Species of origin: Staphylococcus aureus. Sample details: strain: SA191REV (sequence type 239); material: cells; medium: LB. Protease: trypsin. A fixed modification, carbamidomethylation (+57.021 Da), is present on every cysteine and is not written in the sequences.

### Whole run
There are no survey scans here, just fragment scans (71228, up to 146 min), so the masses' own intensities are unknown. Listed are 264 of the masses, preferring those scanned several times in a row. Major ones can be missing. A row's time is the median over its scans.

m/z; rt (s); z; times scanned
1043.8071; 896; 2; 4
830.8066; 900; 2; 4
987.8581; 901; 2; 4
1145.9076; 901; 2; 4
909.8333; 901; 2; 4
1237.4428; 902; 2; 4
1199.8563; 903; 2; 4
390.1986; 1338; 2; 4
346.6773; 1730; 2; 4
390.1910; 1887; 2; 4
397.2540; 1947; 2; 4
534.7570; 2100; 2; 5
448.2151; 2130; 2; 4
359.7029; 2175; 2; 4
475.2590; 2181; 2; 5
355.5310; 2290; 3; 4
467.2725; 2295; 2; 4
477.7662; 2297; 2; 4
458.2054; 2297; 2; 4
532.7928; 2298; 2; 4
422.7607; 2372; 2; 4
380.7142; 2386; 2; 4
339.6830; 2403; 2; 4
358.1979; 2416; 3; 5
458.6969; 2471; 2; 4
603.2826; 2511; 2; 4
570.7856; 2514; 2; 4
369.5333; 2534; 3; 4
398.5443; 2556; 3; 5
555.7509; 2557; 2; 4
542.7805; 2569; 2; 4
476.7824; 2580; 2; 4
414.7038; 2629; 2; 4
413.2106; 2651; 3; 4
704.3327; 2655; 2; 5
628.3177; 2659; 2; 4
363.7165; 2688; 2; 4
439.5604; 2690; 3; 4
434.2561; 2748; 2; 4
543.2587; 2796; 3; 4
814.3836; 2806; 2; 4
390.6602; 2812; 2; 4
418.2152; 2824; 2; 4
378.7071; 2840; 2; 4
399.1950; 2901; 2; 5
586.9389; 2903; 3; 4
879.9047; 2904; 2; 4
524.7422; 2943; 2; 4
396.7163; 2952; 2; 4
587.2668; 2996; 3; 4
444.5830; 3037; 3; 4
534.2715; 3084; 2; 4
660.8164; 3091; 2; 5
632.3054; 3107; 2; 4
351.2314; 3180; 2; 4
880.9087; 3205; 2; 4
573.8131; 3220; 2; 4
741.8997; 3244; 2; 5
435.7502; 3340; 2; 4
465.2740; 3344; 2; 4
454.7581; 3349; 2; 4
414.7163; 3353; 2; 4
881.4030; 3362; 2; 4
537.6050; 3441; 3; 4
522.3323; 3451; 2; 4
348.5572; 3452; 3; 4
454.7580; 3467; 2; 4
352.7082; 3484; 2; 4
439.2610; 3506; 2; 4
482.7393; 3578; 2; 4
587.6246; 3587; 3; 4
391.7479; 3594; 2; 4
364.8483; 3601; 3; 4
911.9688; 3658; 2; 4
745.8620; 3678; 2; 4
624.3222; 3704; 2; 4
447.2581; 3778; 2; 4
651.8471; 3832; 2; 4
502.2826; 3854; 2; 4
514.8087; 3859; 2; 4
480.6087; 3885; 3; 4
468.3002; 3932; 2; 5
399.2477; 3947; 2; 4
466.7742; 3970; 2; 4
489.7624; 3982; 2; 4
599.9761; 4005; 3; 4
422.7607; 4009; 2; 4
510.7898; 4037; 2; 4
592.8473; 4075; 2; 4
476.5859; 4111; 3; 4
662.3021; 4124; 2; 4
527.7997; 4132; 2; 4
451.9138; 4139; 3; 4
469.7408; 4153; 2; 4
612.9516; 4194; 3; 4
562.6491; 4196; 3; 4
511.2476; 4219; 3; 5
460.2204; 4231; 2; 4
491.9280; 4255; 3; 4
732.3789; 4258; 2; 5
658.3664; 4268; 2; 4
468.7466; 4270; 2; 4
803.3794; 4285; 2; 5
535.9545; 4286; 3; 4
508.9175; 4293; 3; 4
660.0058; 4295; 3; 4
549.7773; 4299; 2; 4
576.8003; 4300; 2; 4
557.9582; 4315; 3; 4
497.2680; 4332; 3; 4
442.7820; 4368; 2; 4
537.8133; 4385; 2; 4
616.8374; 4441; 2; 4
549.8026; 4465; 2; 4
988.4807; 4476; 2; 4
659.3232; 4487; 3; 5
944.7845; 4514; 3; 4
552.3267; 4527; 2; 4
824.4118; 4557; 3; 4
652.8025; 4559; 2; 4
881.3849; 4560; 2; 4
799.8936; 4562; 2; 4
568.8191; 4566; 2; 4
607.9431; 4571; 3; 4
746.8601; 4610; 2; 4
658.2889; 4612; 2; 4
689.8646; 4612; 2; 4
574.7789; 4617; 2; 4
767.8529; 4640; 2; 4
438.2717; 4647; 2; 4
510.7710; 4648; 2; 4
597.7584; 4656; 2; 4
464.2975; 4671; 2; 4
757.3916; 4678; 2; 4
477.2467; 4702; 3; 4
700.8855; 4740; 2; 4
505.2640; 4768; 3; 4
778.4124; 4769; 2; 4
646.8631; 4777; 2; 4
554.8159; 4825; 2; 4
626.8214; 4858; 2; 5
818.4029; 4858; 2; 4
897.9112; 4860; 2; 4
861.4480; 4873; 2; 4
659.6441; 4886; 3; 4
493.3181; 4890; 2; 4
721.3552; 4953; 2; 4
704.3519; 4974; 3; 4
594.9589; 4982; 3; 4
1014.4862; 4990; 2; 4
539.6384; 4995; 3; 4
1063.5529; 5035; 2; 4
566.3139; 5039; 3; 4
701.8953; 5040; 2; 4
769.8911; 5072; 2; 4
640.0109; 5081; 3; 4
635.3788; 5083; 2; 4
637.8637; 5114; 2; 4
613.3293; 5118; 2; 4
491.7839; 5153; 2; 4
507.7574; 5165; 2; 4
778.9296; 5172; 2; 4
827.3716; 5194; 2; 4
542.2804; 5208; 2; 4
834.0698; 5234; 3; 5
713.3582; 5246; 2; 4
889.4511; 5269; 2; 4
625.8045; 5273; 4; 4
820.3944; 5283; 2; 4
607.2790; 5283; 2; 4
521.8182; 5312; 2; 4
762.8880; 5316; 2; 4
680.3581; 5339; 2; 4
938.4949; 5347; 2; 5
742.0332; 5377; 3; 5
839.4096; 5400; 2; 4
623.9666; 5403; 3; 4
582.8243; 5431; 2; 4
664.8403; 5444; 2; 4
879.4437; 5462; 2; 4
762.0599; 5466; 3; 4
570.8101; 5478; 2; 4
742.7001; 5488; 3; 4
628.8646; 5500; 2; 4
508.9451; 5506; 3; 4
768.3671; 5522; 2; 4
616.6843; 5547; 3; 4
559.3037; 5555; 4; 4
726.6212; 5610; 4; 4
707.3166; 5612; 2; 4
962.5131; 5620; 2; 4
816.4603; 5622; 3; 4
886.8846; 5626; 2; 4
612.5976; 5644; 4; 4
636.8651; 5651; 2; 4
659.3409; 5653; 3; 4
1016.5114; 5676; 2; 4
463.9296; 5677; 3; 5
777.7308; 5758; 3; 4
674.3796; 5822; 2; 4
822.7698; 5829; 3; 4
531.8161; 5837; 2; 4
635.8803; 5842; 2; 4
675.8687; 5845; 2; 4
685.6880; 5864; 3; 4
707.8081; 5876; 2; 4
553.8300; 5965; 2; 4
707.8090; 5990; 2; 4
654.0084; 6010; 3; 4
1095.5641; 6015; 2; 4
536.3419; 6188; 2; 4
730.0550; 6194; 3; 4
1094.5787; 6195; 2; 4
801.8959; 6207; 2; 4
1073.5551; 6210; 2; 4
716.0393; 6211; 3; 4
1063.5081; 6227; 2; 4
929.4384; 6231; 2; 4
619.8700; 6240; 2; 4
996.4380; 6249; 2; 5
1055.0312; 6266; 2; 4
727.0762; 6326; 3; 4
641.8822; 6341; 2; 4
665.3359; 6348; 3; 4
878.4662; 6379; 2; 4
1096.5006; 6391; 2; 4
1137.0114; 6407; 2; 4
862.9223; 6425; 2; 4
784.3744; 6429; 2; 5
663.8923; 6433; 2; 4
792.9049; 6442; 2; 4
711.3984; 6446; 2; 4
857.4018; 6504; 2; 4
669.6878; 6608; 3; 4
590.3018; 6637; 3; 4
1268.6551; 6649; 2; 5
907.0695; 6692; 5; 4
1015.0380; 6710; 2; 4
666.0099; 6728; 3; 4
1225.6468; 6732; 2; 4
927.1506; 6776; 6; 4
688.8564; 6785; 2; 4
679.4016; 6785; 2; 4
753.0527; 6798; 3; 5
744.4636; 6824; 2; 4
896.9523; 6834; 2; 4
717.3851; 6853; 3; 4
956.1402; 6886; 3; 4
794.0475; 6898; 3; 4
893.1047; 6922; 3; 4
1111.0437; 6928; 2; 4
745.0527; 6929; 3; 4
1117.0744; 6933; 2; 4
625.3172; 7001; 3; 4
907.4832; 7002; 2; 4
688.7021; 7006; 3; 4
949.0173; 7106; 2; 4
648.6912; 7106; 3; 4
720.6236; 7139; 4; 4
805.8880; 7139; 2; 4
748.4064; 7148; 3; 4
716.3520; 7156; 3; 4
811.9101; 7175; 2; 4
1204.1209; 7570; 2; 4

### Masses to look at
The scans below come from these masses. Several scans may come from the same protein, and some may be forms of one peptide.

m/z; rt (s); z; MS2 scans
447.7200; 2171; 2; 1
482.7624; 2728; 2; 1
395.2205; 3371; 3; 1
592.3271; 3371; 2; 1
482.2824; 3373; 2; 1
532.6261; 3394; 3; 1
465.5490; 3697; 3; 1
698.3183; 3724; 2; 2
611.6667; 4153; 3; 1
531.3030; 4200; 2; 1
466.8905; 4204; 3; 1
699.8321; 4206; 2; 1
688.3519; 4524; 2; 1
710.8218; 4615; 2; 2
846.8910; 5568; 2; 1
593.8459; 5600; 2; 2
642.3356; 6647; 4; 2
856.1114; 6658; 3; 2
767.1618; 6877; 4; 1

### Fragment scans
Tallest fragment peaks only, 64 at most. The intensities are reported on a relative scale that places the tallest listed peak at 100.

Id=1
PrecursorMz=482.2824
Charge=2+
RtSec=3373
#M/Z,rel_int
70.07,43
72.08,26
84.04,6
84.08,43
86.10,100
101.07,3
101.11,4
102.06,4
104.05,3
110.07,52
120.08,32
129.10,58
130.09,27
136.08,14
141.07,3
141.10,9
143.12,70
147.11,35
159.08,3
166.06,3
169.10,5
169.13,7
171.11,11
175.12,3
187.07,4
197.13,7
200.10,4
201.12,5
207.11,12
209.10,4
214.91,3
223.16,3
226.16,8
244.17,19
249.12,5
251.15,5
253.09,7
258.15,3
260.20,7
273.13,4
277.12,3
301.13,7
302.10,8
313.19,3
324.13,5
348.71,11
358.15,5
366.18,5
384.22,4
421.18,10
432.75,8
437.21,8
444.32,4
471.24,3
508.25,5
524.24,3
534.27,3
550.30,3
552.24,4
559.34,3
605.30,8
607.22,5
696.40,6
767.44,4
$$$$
Matched peaks: y1 147.11 | y2 260.20 | y4 444.32 | y5 559.34 | y6 696.40 | y6 2+ 348.71 | y7 767.44 | y7 2+ 384.22 | y8 2+ 432.75 | b2 197.13 | y1-H2O 129.10 | y1-NH3 130.09 | a2 169.13 | int(PA-CO) 141.10 | int(PA) 169.10 | int(AH) 209.10 | int(HD) 253.09 | int(AHD) 324.13 | int(HDI) 366.18 | int(PAHD) 421.18 | int(AHDI) 437.21 | int(PAHDI) 534.27 | int(PAHDIA) 605.30 | imm. P 70.07 | imm. V 72.08 | imm. K-NH3 84.08 | imm. L/I 86.10 | imm. K 101.11 | imm. H 110.07
First choice: VPAHDIALK
Confidence: secure, 99%

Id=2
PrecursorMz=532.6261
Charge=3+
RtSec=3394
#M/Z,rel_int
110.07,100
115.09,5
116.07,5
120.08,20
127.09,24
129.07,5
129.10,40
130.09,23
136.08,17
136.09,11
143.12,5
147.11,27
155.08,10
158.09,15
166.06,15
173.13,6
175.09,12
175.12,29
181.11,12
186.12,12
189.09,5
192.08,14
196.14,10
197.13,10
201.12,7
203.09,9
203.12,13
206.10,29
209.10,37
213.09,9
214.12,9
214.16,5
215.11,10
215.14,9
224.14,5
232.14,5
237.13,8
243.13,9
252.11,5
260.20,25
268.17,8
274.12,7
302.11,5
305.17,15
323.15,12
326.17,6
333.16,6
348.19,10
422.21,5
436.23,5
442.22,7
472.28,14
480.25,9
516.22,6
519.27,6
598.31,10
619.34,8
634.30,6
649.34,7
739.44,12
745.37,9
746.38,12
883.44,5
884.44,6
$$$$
Matched peaks: y1 147.11 | y2 260.20 | y4 472.28 | y7 739.44 | b2 209.10 | b3 323.15 | b4 422.21 | b7 649.34 | y1-H2O 129.10 | y1-NH3 130.09 | a2 181.11 | int(PGL) 268.17 | int(LPD) 326.17 | int(PGLPD) 480.25 | imm. H 110.07
First choice: AHNVAVGAHPGLPDLK
Confidence: secure, 99%

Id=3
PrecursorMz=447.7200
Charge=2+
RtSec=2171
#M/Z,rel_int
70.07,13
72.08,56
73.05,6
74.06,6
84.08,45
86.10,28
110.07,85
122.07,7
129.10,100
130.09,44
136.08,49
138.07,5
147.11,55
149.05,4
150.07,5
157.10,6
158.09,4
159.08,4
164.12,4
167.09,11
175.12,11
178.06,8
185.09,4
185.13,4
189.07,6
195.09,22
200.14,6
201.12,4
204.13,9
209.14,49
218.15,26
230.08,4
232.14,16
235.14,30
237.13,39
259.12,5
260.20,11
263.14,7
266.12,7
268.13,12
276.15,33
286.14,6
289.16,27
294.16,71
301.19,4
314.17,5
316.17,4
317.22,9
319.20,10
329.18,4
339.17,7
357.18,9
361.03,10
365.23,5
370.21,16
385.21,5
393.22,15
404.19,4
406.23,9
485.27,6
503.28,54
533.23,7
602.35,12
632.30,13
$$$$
Matched peaks: y1 175.12 | y2 289.16 | y3 404.19 | y4 533.23 | y5 632.30 | b2 263.14 | y1-NH3 158.09 | a2 235.14 | imm. V 72.08 | imm. Y 136.08
First choice: VYVEDNR
Confidence: secure, 98%
Probably co-isolated: GVHVPSTAK, charge 2, m/z 448.25; its peaks: y1 147.11 | b2 157.10 | y2 218.15 | b3 294.16 | y3 319.20 | b4 393.22 | y4 406.23 | y5 503.28 | y6 602.35

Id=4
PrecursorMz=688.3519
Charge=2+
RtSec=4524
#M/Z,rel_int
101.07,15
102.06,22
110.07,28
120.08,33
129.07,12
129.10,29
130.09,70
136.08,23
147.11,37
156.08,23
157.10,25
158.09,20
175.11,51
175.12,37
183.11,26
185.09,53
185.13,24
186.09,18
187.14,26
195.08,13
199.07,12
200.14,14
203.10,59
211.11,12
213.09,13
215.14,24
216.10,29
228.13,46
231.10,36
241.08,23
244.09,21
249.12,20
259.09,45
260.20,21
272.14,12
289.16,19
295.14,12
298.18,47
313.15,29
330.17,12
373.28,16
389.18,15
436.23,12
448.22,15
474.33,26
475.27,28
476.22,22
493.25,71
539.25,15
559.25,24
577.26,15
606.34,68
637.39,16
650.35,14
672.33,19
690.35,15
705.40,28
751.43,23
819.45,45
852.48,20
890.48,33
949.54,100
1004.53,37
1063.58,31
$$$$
Matched peaks: y1 175.12 | y3 289.16 | y4 436.23 | y5 493.25 | y6 606.34 | y7 705.40 | y8 819.45 | y9 890.48 | y10 1004.53 | b2 259.09 | y1-NH3 158.09 | y3-NH3 272.14 | b2-H2O 241.08 | b5-H2O 539.25 | a1 102.06 | a2 231.10 | imm. F 120.08
First choice: EELNANVIGFGGR
Confidence: secure, 99%

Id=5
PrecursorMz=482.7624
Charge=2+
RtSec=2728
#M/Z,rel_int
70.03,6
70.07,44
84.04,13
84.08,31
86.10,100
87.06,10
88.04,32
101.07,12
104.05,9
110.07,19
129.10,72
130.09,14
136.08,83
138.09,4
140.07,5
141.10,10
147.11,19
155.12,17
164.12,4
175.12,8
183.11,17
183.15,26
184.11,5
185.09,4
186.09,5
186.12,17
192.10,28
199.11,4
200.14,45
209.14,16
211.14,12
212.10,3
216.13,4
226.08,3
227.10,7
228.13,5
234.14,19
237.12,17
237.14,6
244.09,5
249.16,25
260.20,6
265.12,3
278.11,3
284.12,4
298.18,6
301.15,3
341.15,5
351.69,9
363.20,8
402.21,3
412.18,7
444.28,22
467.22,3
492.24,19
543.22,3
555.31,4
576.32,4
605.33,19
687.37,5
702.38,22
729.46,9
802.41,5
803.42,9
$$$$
Matched peaks: y1 147.11 | y2 234.14 | y4 444.28 | y6 687.37 | y1-H2O 129.10 | y1-NH3 130.09 | y2-H2O 216.13 | y5-H2O 555.31 | a2 249.16 | a3 363.20 | int(PIS) 298.18 | int(NEP) 341.15 | imm. P 70.07 | imm. E-H2O 84.04 | imm. K-NH3 84.08 | imm. L/I 86.10 | imm. N 87.06 | imm. Y 136.08
First choice: LYNEPISK at M+1
Confidence: favoured, 65%

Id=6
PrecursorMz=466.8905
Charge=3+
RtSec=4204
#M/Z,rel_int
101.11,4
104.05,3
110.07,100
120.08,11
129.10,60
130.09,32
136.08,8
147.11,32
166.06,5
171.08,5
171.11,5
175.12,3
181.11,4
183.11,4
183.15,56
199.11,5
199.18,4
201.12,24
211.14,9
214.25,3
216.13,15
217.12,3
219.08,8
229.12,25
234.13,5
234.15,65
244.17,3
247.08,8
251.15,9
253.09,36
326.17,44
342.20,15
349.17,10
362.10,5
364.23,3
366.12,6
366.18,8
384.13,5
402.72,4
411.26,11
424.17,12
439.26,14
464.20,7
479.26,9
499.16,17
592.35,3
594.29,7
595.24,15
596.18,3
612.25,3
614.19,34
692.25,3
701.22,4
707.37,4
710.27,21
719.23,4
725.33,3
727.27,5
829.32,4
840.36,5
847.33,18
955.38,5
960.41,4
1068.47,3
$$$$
Matched peaks: y1 147.11 | y2 234.15 | y3 349.17 | y4 464.20 | y5 595.24 | y6 710.27 | y7 847.33 | y7 2+ 424.17 | y8 960.41 | b2 211.14 | b3 326.17 | b4 439.26 | b7 2+ 402.72 | y1-H2O 129.10 | y1-NH3 130.09 | y2-H2O 216.13 | y2-NH3 217.12 | y6-H2O 692.25 | y7-H2O 829.32 | a2 183.15 | a4 411.26 | int(LD-CO) 201.12 | int(DM-CO) 219.08 | int(LD) 229.12 | int(DM) 247.08 | int(IH) 251.15 | int(HD) 253.09 | int(LDL) 342.20 | int(DMD) 362.10 | int(LIH) 364.23 | int(IHD) 366.18 | int(HDM) 384.13 | int(DLIH) 479.26 | int(HDMD) 499.16 | imm. K 101.11 | imm. M 104.05 | imm. H 110.07
First choice: PLDLIHDMDDSK
Confidence: secure, 99%

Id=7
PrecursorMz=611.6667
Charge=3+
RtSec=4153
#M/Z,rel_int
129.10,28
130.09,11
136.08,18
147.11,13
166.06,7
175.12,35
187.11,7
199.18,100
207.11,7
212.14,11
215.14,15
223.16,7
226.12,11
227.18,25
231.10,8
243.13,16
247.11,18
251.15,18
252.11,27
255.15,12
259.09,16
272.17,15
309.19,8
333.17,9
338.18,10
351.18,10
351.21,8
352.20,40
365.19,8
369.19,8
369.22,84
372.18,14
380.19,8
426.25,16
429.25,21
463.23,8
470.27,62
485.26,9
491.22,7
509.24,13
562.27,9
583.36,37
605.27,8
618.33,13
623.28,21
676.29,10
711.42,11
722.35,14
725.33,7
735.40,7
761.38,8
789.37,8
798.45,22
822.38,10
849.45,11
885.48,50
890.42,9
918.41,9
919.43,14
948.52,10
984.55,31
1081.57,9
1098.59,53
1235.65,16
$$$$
Matched peaks: y1 175.12 | y2 272.17 | y3 369.22 | y4 470.27 | y5 583.36 | y6 711.42 | y7 798.45 | y8 885.48 | y9 984.55 | y10 1098.59 | y11 1235.65 | y11 2+ 618.33 | b2 227.18 | b4 485.26 | b6 735.40 | b7 849.45 | b8 948.52 | y2-NH3 255.15 | y3-H2O 351.21 | y3-NH3 352.20 | y10-NH3 1081.57 | a2 199.18 | int(VS) 187.11 | int(LT) 215.14 | int(IH-CO) 223.16 | int(EE-CO) 231.10 | int(IE) 243.13 | int(IH) 251.15 | int(HN) 252.11 | int(EE) 259.09 | int(HNV) 351.18 | int(IHN) 365.19 | int(IEE) 372.18 | int(EIH) 380.19 | int(EEIH) 509.24
First choice: IIEEIHNVSSQLTPPR
Confidence: secure, 99%

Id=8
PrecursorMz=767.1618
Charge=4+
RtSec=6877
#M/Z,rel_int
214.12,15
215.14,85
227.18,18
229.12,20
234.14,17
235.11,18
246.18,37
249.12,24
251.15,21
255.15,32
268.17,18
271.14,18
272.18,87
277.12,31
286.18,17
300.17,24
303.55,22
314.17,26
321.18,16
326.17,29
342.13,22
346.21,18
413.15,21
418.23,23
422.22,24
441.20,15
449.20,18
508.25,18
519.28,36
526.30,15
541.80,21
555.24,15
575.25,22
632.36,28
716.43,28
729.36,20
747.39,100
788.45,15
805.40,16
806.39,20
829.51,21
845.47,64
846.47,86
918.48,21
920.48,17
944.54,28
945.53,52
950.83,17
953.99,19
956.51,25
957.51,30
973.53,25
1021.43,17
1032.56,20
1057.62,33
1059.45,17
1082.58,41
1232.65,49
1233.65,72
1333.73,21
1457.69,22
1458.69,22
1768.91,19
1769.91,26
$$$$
Matched peaks: no assignments
First choice: unidentified

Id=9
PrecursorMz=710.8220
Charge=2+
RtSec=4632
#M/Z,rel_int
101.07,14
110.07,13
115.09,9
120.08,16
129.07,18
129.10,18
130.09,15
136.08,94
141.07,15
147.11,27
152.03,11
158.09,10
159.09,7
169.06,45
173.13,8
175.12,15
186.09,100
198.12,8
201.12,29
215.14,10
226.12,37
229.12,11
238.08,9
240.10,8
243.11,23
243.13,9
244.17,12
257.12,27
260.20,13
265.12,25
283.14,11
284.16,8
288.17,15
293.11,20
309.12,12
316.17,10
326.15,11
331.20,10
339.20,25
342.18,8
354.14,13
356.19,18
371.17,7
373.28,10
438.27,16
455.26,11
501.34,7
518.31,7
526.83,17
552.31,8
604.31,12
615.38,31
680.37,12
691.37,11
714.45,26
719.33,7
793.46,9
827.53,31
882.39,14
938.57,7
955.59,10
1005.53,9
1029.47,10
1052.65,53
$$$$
Matched peaks: y1 175.12 | y5 604.31 | y6 719.33 | y7 882.39 | y8 1029.47 | b2 229.12 | y1-NH3 158.09 | a2 201.12 | imm. F 120.08 | imm. Y 136.08
First choice: DLYFYDNESVR
Confidence: secure, 99%

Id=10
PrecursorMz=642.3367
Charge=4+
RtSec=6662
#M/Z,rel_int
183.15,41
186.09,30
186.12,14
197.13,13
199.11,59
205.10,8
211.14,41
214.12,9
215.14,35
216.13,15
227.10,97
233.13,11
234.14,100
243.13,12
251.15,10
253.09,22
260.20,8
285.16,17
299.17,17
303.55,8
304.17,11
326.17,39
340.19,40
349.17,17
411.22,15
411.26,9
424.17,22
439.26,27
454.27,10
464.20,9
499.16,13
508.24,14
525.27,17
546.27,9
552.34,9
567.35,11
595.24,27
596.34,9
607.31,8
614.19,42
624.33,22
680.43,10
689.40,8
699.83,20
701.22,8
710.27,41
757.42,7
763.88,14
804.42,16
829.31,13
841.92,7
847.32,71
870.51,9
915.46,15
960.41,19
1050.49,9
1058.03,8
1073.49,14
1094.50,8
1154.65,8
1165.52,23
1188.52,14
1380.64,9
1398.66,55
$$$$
Relative to scan 6, this peptide measures about 1167.67 Da heavier. Recurring here: that scan's y2, y3, y4, y5, y6, y7, y7 2+ and y8.
Matched peaks: y2 234.14 | y3 349.17 | y4 464.20 | y5 595.24 | y6 710.27 | y7 847.32 | y7 2+ 424.17 | y8 960.41 | y9 1073.49 | y10 1188.52 | y12 1398.66 | y12 2+ 699.83 | y13 2+ 763.88 | y15 2+ 841.92 | y16 2+ 915.46 | b2 211.14 | b3 340.19 | y2-H2O 216.13 | y7-H2O 829.31 | y12-H2O 1380.64 | a2 183.15 | int(AN) 186.09 | int(NV-CO) 186.12 | int(PE-CO) 199.11 | int(FG) 205.10 | int(NV) 214.12 | int(EI-CO) 215.14 | int(PE) 227.10 | int(EI) 243.13 | int(IH) 251.15 | int(HD) 253.09 | int(ANV) 285.16 | int(IAN) 299.17 | int(VFG) 304.17 | int(PLD) 326.17 | int(PEIA) 411.22 | int(PLDL) 439.26 | int(KPLD) 454.27 | int(HDMD) 499.16 | int(PEIAN) 525.27 | int(PLDLI) 552.34 | int(PEIANV) 624.33 | int(PLDLIH) 689.40
First choice: LPEIANVFGVKPLDLIHDMDDSK
Confidence: secure, 99%

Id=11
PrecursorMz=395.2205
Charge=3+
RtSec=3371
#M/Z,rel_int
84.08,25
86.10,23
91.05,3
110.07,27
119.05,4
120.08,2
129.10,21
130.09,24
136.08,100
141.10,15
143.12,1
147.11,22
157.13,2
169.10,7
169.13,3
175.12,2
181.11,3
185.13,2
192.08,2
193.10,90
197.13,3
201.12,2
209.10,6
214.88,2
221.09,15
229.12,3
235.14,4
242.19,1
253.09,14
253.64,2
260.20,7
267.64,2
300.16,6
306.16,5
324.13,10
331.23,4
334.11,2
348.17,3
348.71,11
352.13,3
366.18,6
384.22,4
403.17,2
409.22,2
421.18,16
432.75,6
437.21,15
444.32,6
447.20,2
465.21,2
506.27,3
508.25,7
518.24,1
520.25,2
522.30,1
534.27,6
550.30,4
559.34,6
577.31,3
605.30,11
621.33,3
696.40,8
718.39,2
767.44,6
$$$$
Relative to scan 1, the neutral mass is about 220.09 Da heavier. The peaks in common include scan 1's y2, y4, y5, y6, y6 2+, y7, y7 2+ and y8 2+.
Matched peaks: y1 147.11 | y2 260.20 | y3 331.23 | y4 444.32 | y5 559.34 | y6 696.40 | y6 2+ 348.71 | y7 767.44 | y7 2+ 384.22 | y8 2+ 432.75 | b2 221.09 | y1-H2O 129.10 | y1-NH3 130.09 | y2-H2O 242.19 | a2 193.10 | int(PA-CO) 141.10 | int(IA-CO) 157.13 | int(PA) 169.10 | int(VP-CO) 169.13 | int(AH-CO) 181.11 | int(IA) 185.13 | int(VP) 197.13 | int(DI-CO) 201.12 | int(AH) 209.10 | int(DI) 229.12 | int(HD) 253.09 | int(DIA) 300.16 | int(PAH) 306.16 | int(AHD) 324.13 | int(HDI) 366.18 | int(PAHD) 421.18 | int(AHDI) 437.21 | int(PAHDI) 534.27 | int(PAHDIA) 605.30 | imm. K-NH3 84.08 | imm. L/I 86.10 | imm. H 110.07 | imm. Y 136.08
First choice: GYVPAHDIALK
Confidence: secure, 99%

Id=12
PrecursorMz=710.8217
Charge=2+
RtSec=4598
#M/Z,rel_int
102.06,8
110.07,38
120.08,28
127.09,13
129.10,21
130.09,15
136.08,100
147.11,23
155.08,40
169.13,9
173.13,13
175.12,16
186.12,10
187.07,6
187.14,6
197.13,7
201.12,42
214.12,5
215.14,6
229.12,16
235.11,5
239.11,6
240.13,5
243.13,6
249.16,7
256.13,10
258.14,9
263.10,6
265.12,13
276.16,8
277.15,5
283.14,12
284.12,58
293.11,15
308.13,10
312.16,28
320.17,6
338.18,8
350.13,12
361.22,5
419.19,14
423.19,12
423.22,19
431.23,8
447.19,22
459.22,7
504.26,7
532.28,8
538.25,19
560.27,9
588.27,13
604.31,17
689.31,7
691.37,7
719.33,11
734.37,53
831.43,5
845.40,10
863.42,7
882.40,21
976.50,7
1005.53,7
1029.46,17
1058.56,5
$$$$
The same precursor as scan 9. Recurring here: that scan's b2, y1, y5, y6, y7 and y8.
Matched peaks: y1 175.12 | y3 361.22 | y5 604.31 | y6 719.33 | y7 882.40 | y8 1029.46 | b2 229.12 | a2 201.12 | imm. E 102.06 | imm. F 120.08 | imm. Y 136.08
First choice: DLYFYDNESVR
Confidence: secure, 99%

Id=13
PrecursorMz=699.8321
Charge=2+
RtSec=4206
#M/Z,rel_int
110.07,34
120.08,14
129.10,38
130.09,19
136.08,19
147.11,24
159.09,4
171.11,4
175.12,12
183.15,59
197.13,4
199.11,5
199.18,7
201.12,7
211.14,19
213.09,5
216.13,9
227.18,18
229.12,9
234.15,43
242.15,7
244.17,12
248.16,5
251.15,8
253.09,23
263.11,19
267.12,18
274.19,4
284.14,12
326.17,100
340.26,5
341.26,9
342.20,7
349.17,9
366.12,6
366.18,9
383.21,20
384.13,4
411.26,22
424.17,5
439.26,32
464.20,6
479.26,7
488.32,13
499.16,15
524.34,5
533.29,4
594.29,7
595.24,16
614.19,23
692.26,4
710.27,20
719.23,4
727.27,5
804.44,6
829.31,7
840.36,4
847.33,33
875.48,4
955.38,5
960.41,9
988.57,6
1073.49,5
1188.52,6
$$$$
The same neutral mass as scan 6, in a different charge state and at about the same time. Recurring here: scan 6's y2, y3, y4, y5, y6, y7, y7 2+ and y8.
Matched peaks: y1 147.11 | y2 234.15 | y3 349.17 | y4 464.20 | y5 595.24 | y6 710.27 | y7 847.33 | y7 2+ 424.17 | y8 960.41 | y9 1073.49 | y10 1188.52 | b2 211.14 | b3 326.17 | b4 439.26 | y1-H2O 129.10 | y1-NH3 130.09 | y2-H2O 216.13 | y6-H2O 692.26 | y7-H2O 829.31 | a2 183.15 | a4 411.26 | int(LI-CO) 199.18 | int(LD-CO) 201.12 | int(LI) 227.18 | int(LD) 229.12 | int(IH) 251.15 | int(HD) 253.09 | int(LDL) 342.20 | int(IHD) 366.18 | int(HDM) 384.13 | int(DLIH) 479.26 | int(HDMD) 499.16 | imm. H 110.07
First choice: PLDLIHDMDDSK
Confidence: secure, 99%

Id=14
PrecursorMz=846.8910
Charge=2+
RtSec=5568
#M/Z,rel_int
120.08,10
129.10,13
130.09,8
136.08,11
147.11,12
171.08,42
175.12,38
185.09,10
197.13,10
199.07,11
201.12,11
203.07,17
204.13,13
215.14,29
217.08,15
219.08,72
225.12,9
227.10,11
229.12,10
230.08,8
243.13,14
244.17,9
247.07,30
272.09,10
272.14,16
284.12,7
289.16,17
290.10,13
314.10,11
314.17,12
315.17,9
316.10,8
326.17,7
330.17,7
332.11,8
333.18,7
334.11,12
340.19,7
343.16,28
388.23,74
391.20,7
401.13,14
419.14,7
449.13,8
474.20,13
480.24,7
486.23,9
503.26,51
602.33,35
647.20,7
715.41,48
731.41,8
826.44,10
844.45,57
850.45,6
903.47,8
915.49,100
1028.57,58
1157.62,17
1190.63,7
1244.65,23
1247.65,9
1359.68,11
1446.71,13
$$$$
Matched peaks: y1 175.12 | y2 289.16 | y3 388.23 | y4 503.26 | y5 602.33 | y6 715.41 | y7 844.45 | y8 915.49 | y9 1028.57 | y10 1157.62 | y11 1244.65 | y12 1359.68 | y13 1446.71 | b2 247.07 | b3 334.11 | b4 449.13 | y2-NH3 272.14 | y4-NH3 486.23 | y7-H2O 826.44 | b3-H2O 316.10 | b6-H2O 647.20 | a2 219.08 | int(SE-H2O) 199.07 | int(SD) 203.07 | int(EL-CO) 215.14 | int(SE) 217.08 | int(EL-H2O) 225.12 | int(EL) 243.13 | int(SDS-H2O) 272.09 | int(SDS) 290.10 | int(DSE-H2O) 314.10 | int(ELA) 314.17 | int(SEL) 330.17 | int(DSE) 332.11 | int(SDSE) 419.14
First choice: DMSDSELAELVDVNR
Confidence: secure, 99%

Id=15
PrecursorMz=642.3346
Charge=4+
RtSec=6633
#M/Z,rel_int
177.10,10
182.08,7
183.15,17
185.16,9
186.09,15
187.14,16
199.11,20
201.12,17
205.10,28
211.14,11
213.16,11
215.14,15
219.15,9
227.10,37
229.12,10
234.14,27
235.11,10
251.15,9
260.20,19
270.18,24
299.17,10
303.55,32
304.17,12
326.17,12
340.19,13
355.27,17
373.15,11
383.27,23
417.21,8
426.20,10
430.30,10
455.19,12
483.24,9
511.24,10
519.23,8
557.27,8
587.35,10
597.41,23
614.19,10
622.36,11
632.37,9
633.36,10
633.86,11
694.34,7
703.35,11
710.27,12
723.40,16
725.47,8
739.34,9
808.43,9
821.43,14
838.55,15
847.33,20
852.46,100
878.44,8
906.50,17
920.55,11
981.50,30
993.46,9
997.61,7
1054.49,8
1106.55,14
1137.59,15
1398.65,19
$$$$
Same precursor as scan 10 and at about the same time. Shared peaks include that scan's b2, b3, y2, y6, y7 and y12.
Matched peaks: y2 234.14 | y6 710.27 | y7 847.33 | y12 1398.65 | b2 211.14 | b3 340.19 | a2 183.15
First choice: LPEIANVFGVKPLDLIHDMDDSK
Confidence: probable, 90%

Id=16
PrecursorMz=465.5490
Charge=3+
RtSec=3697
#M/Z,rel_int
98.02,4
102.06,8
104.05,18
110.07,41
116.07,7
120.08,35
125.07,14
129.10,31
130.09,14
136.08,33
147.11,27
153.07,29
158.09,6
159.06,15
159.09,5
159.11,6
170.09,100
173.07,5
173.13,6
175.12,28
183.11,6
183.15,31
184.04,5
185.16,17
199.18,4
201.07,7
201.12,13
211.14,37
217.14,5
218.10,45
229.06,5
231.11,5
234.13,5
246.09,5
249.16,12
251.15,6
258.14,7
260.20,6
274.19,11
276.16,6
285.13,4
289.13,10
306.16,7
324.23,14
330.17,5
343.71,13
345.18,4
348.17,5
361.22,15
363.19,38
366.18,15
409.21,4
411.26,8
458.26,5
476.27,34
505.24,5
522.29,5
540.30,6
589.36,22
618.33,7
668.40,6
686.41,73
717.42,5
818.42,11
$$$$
Matched peaks: y1 175.12 | y2 274.19 | y3 361.22 | b3 366.18 | y1-NH3 158.09 | b3-H2O 348.17 | a2 201.12 | imm. E 102.06 | imm. H 110.07 | imm. F 120.08 | imm. Y 136.08
First choice: DLHFYDNESVR
Confidence: uncertain, 55%

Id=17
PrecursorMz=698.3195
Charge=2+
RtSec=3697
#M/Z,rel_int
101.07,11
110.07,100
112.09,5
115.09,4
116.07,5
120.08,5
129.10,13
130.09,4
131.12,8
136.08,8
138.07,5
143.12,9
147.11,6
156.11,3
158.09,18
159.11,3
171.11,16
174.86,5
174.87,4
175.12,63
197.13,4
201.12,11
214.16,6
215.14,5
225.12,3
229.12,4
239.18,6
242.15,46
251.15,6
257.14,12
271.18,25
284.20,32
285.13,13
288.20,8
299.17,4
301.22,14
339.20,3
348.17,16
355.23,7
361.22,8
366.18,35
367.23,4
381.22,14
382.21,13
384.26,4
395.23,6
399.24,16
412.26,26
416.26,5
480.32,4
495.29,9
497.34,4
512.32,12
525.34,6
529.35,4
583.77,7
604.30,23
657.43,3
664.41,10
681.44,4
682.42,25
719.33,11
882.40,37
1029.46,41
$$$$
Matched peaks: y1 175.12 | y3 361.22 | y5 604.30 | y6 719.33 | y7 882.40 | y8 1029.46 | y9 2+ 583.77 | b2 229.12 | b3 366.18 | y1-NH3 158.09 | b3-H2O 348.17 | a2 201.12 | int(LH) 251.15 | int(HF-CO) 257.14 | int(HF) 285.13 | imm. H 110.07 | imm. R-NH3 112.09 | imm. F 120.08 | imm. Y 136.08
First choice: DLHFYDNESVR at M+1
Confidence: secure, 99%

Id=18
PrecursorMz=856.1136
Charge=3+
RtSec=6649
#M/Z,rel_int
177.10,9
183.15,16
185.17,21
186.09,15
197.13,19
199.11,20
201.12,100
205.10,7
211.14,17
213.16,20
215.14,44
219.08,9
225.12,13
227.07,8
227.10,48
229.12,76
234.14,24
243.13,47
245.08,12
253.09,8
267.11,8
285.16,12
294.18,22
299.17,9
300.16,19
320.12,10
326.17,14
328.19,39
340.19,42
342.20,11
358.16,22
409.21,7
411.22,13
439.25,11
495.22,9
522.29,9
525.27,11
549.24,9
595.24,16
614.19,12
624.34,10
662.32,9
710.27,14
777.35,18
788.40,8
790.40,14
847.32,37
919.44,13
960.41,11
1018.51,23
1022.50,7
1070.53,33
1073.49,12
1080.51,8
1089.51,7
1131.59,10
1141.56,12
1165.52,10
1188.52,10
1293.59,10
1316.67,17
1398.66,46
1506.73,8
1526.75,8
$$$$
Same neutral mass as scan 10, at another charge and at about the same time. Recurring here: scan 10's y2, y5, y6, y7, y8, y9, y10 and y12.
Matched peaks: y2 234.14 | y5 595.24 | y6 710.27 | y7 847.32 | y8 960.41 | y9 1073.49 | y10 1188.52 | y12 1398.66 | y13 1526.75 | b2 211.14 | b3 340.19 | a2 183.15 | int(ANV) 285.16 | int(IAN) 299.17 | int(PLD) 326.17 | int(LDL) 342.20 | int(PEIA) 411.22 | int(PLDL) 439.25 | int(PEIAN) 525.27 | int(PEIANV) 624.34
First choice: LPEIANVFGVKPLDLIHDMDDSK
Confidence: secure, 98%
Probably co-isolated: DIVLELEDMGFDIEASHHEVAPGQHEIDFK, charge 4, m/z 855.90; its peaks: b2 229.12 | y2 294.18 | b3 328.19 | y3 409.21 | y4 522.29 | y6 788.40 | y9 1070.53 | y10 1141.56 | y13 1506.73

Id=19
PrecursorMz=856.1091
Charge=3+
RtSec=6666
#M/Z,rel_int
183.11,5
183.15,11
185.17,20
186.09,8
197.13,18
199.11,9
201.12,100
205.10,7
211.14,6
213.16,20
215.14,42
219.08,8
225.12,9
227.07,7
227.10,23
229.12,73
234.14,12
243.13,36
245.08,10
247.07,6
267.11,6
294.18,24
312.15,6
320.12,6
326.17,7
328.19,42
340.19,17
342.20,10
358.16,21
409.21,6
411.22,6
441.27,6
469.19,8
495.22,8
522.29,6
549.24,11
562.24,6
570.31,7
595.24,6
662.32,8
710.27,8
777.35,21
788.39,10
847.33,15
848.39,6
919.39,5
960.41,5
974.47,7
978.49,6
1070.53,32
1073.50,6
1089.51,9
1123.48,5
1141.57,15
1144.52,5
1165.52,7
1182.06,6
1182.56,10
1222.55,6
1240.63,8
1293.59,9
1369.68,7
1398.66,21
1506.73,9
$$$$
The same neutral mass as scan 15, in a different charge state. The peaks in common include that scan's b2, b3, y2, y6, y7 and y12.
Matched peaks: y2 234.14 | y5 595.24 | y6 710.27 | y7 847.33 | y8 960.41 | y9 1073.50 | y12 1398.66 | b2 211.14 | b3 340.19 | a2 183.15
First choice: LPEIANVFGVKPLDLIHDMDDSK
Confidence: probable, 90%
Probably co-isolated: DIVLELEDMGFDIEASHHEVAPGQHEIDFK, charge 4, m/z 855.90; its peaks: b2 229.12 | y2 294.18 | b3 328.19 | y3 409.21 | b4 441.27 | y4 522.29 | b5 570.31 | y6 788.39 | y9 1070.53 | y10 1141.57 | y11 1240.63 | y12 1369.68 | y13 1506.73

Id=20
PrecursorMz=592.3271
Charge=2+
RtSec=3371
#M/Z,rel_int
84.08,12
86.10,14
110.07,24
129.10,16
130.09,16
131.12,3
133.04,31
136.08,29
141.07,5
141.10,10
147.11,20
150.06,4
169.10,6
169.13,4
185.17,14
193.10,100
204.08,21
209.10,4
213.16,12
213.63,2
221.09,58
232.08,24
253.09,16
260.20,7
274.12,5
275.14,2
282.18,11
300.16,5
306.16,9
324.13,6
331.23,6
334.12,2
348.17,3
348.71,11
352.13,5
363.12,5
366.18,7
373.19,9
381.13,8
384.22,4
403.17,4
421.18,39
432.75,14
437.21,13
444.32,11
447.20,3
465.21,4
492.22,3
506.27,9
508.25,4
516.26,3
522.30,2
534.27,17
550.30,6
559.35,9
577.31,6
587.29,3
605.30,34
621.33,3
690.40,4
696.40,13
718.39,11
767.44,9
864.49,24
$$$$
Same neutral mass as scan 11, at another charge and at about the same time. The peaks in common include that scan's y3, y4, y5, y6, y6 2+, y7, y7 2+ and y8 2+.
Matched peaks: y1 147.11 | y2 260.20 | y3 331.23 | y4 444.32 | y5 559.35 | y6 696.40 | y6 2+ 348.71 | y7 767.44 | y7 2+ 384.22 | y8 864.49 | y8 2+ 432.75 | b2 221.09 | y1-H2O 129.10 | y1-NH3 130.09 | a2 193.10 | int(PA-CO) 141.10 | int(PA) 169.10 | int(AH) 209.10 | int(HD) 253.09 | int(DIA) 300.16 | int(PAH) 306.16 | int(AHD) 324.13 | int(HDI) 366.18 | int(PAHD) 421.18 | int(AHDI) 437.21 | int(PAHDI) 534.27 | int(PAHDIA) 605.30 | imm. K-NH3 84.08 | imm. L/I 86.10 | imm. H 110.07 | imm. Y 136.08
First choice: GYVPAHDIALK
Confidence: secure, 99%

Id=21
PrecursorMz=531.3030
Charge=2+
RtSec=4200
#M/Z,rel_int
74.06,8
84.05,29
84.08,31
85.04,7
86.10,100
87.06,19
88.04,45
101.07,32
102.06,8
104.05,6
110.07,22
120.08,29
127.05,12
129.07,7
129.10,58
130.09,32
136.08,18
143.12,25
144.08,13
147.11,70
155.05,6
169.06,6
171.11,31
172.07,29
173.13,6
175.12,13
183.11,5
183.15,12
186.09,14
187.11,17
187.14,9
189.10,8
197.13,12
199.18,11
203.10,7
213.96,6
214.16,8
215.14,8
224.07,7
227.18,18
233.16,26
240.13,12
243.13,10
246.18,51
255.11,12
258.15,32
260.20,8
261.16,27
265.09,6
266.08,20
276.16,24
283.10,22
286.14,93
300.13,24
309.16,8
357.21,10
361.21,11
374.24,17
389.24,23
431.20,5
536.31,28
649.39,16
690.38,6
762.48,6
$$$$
Matched peaks: y1 147.11 | y2 276.16 | y3 389.24 | y4 536.31 | y5 649.39 | y6 762.48 | b2 172.07 | b3 300.13 | y1-H2O 129.10 | y1-NH3 130.09 | y2-H2O 258.15 | b2-NH3 155.05 | b3-NH3 283.10 | a1 87.06 | a2 144.08 | int(IIF) 374.24 | imm. E-H2O 84.05 | imm. K-NH3 84.08 | imm. L/I 86.10 | imm. Q 101.07 | imm. E 102.06 | imm. F 120.08
First choice: NGQIIFIEK
Confidence: secure, 99%

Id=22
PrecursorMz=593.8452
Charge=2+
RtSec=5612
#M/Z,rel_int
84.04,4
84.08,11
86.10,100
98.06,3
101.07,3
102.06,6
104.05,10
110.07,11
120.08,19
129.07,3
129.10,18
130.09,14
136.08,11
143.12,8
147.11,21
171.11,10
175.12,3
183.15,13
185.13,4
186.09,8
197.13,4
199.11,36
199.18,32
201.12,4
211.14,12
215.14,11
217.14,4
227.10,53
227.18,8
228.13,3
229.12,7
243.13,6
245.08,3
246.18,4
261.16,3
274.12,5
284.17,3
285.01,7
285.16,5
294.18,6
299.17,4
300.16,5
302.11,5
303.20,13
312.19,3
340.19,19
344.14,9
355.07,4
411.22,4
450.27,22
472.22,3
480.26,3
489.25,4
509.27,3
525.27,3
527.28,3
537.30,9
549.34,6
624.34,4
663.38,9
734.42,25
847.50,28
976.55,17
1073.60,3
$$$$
Against scan 18, the neutral mass is about 1379.64 Da lighter. Shared peaks include scan 18's b2 and b3. Moved by the same mass: scan 18's y13 to 147.11 (y1 here).
Matched peaks: y1 147.11 | y2 246.18 | y3 303.20 | y4 450.27 | y5 549.34 | y6 663.38 | y7 734.42 | y8 847.50 | y9 976.55 | y10 1073.60 | y10 2+ 537.30 | b2 211.14 | b3 340.19 | y1-H2O 129.10 | y1-NH3 130.09 | a2 183.15 | a3 312.19 | int(IA) 185.13 | int(AN) 186.09 | int(PE-CO) 199.11 | int(EI-CO) 215.14 | int(PE) 227.10 | int(EI) 243.13 | int(ANV) 285.16 | int(IAN) 299.17 | int(PEIA) 411.22 | int(PEIAN) 525.27 | int(PEIANV) 624.34 | imm. E-H2O 84.04 | imm. K-NH3 84.08 | imm. L/I 86.10 | imm. E 102.06 | imm. F 120.08
First choice: LPEIANVFGVK
Confidence: secure, 99%

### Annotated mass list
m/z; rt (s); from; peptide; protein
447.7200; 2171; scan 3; VYVEDNR; Helix-turn-helix domain-containing protein (A0A6B0B4Y2)
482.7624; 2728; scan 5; LYNEPISK at M+1 (uncertain); Helix-turn-helix domain-containing protein (A0A6B0B4Y2), if the peptide is right
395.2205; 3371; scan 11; GYVPAHDIALK; Helix-turn-helix domain-containing protein (A0A6B0B4Y2)
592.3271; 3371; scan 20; GYVPAHDIALK; Helix-turn-helix domain-containing protein (A0A6B0B4Y2)
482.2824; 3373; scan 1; VPAHDIALK; Helix-turn-helix domain-containing protein (A0A6B0B4Y2)
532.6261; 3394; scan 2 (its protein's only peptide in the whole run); AHNVAVGAHPGLPDLK; pxpA (rests on one peptide)
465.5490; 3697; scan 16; DLHFYDNESVR (uncertain); Helix-turn-helix domain-containing protein (A0A6B0B4Y2), if the peptide is right
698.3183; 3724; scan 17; DLHFYDNESVR at M+1; Helix-turn-helix domain-containing protein (A0A6B0B4Y2)
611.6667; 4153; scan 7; IIEEIHNVSSQLTPPR; Helix-turn-helix domain-containing protein (A0A6B0B4Y2)
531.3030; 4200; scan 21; NGQIIFIEK; Helix-turn-helix domain-containing protein (A0A6B0B4Y2)
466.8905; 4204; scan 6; PLDLIHDMDDSK; Helix-turn-helix domain-containing protein (A0A6B0B4Y2)
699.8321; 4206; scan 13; PLDLIHDMDDSK; Helix-turn-helix domain-containing protein (A0A6B0B4Y2)
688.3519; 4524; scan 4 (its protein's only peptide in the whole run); EELNANVIGFGGR; lacB (rests on one peptide)
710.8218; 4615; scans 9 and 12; DLYFYDNESVR; a variant or close relative of Helix-turn-helix domain-containing protein (A0A6B0B4Y2)
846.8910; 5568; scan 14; DMSDSELAELVDVNR; Helix-turn-helix domain-containing protein (A0A6B0B4Y2)
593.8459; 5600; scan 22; LPEIANVFGVK; Helix-turn-helix domain-containing protein (A0A6B0B4Y2)
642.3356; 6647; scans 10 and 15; LPEIANVFGVKPLDLIHDMDDSK; Helix-turn-helix domain-containing protein (A0A6B0B4Y2)
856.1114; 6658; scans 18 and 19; LPEIANVFGVKPLDLIHDMDDSK; Helix-turn-helix domain-containing protein (A0A6B0B4Y2)
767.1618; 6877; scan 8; unlabelled; -

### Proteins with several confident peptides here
- Scans 1, 3, 6, 7, 9, 10, 11, 12, 13, 14, 15, 17, 18, 19, 20, 21 and 22: 11 peptides of Helix-turn-helix domain-containing protein (GO793_06680, A0A6B0B4Y2) or of its close relatives. Scans 5 and 16 may belong here too.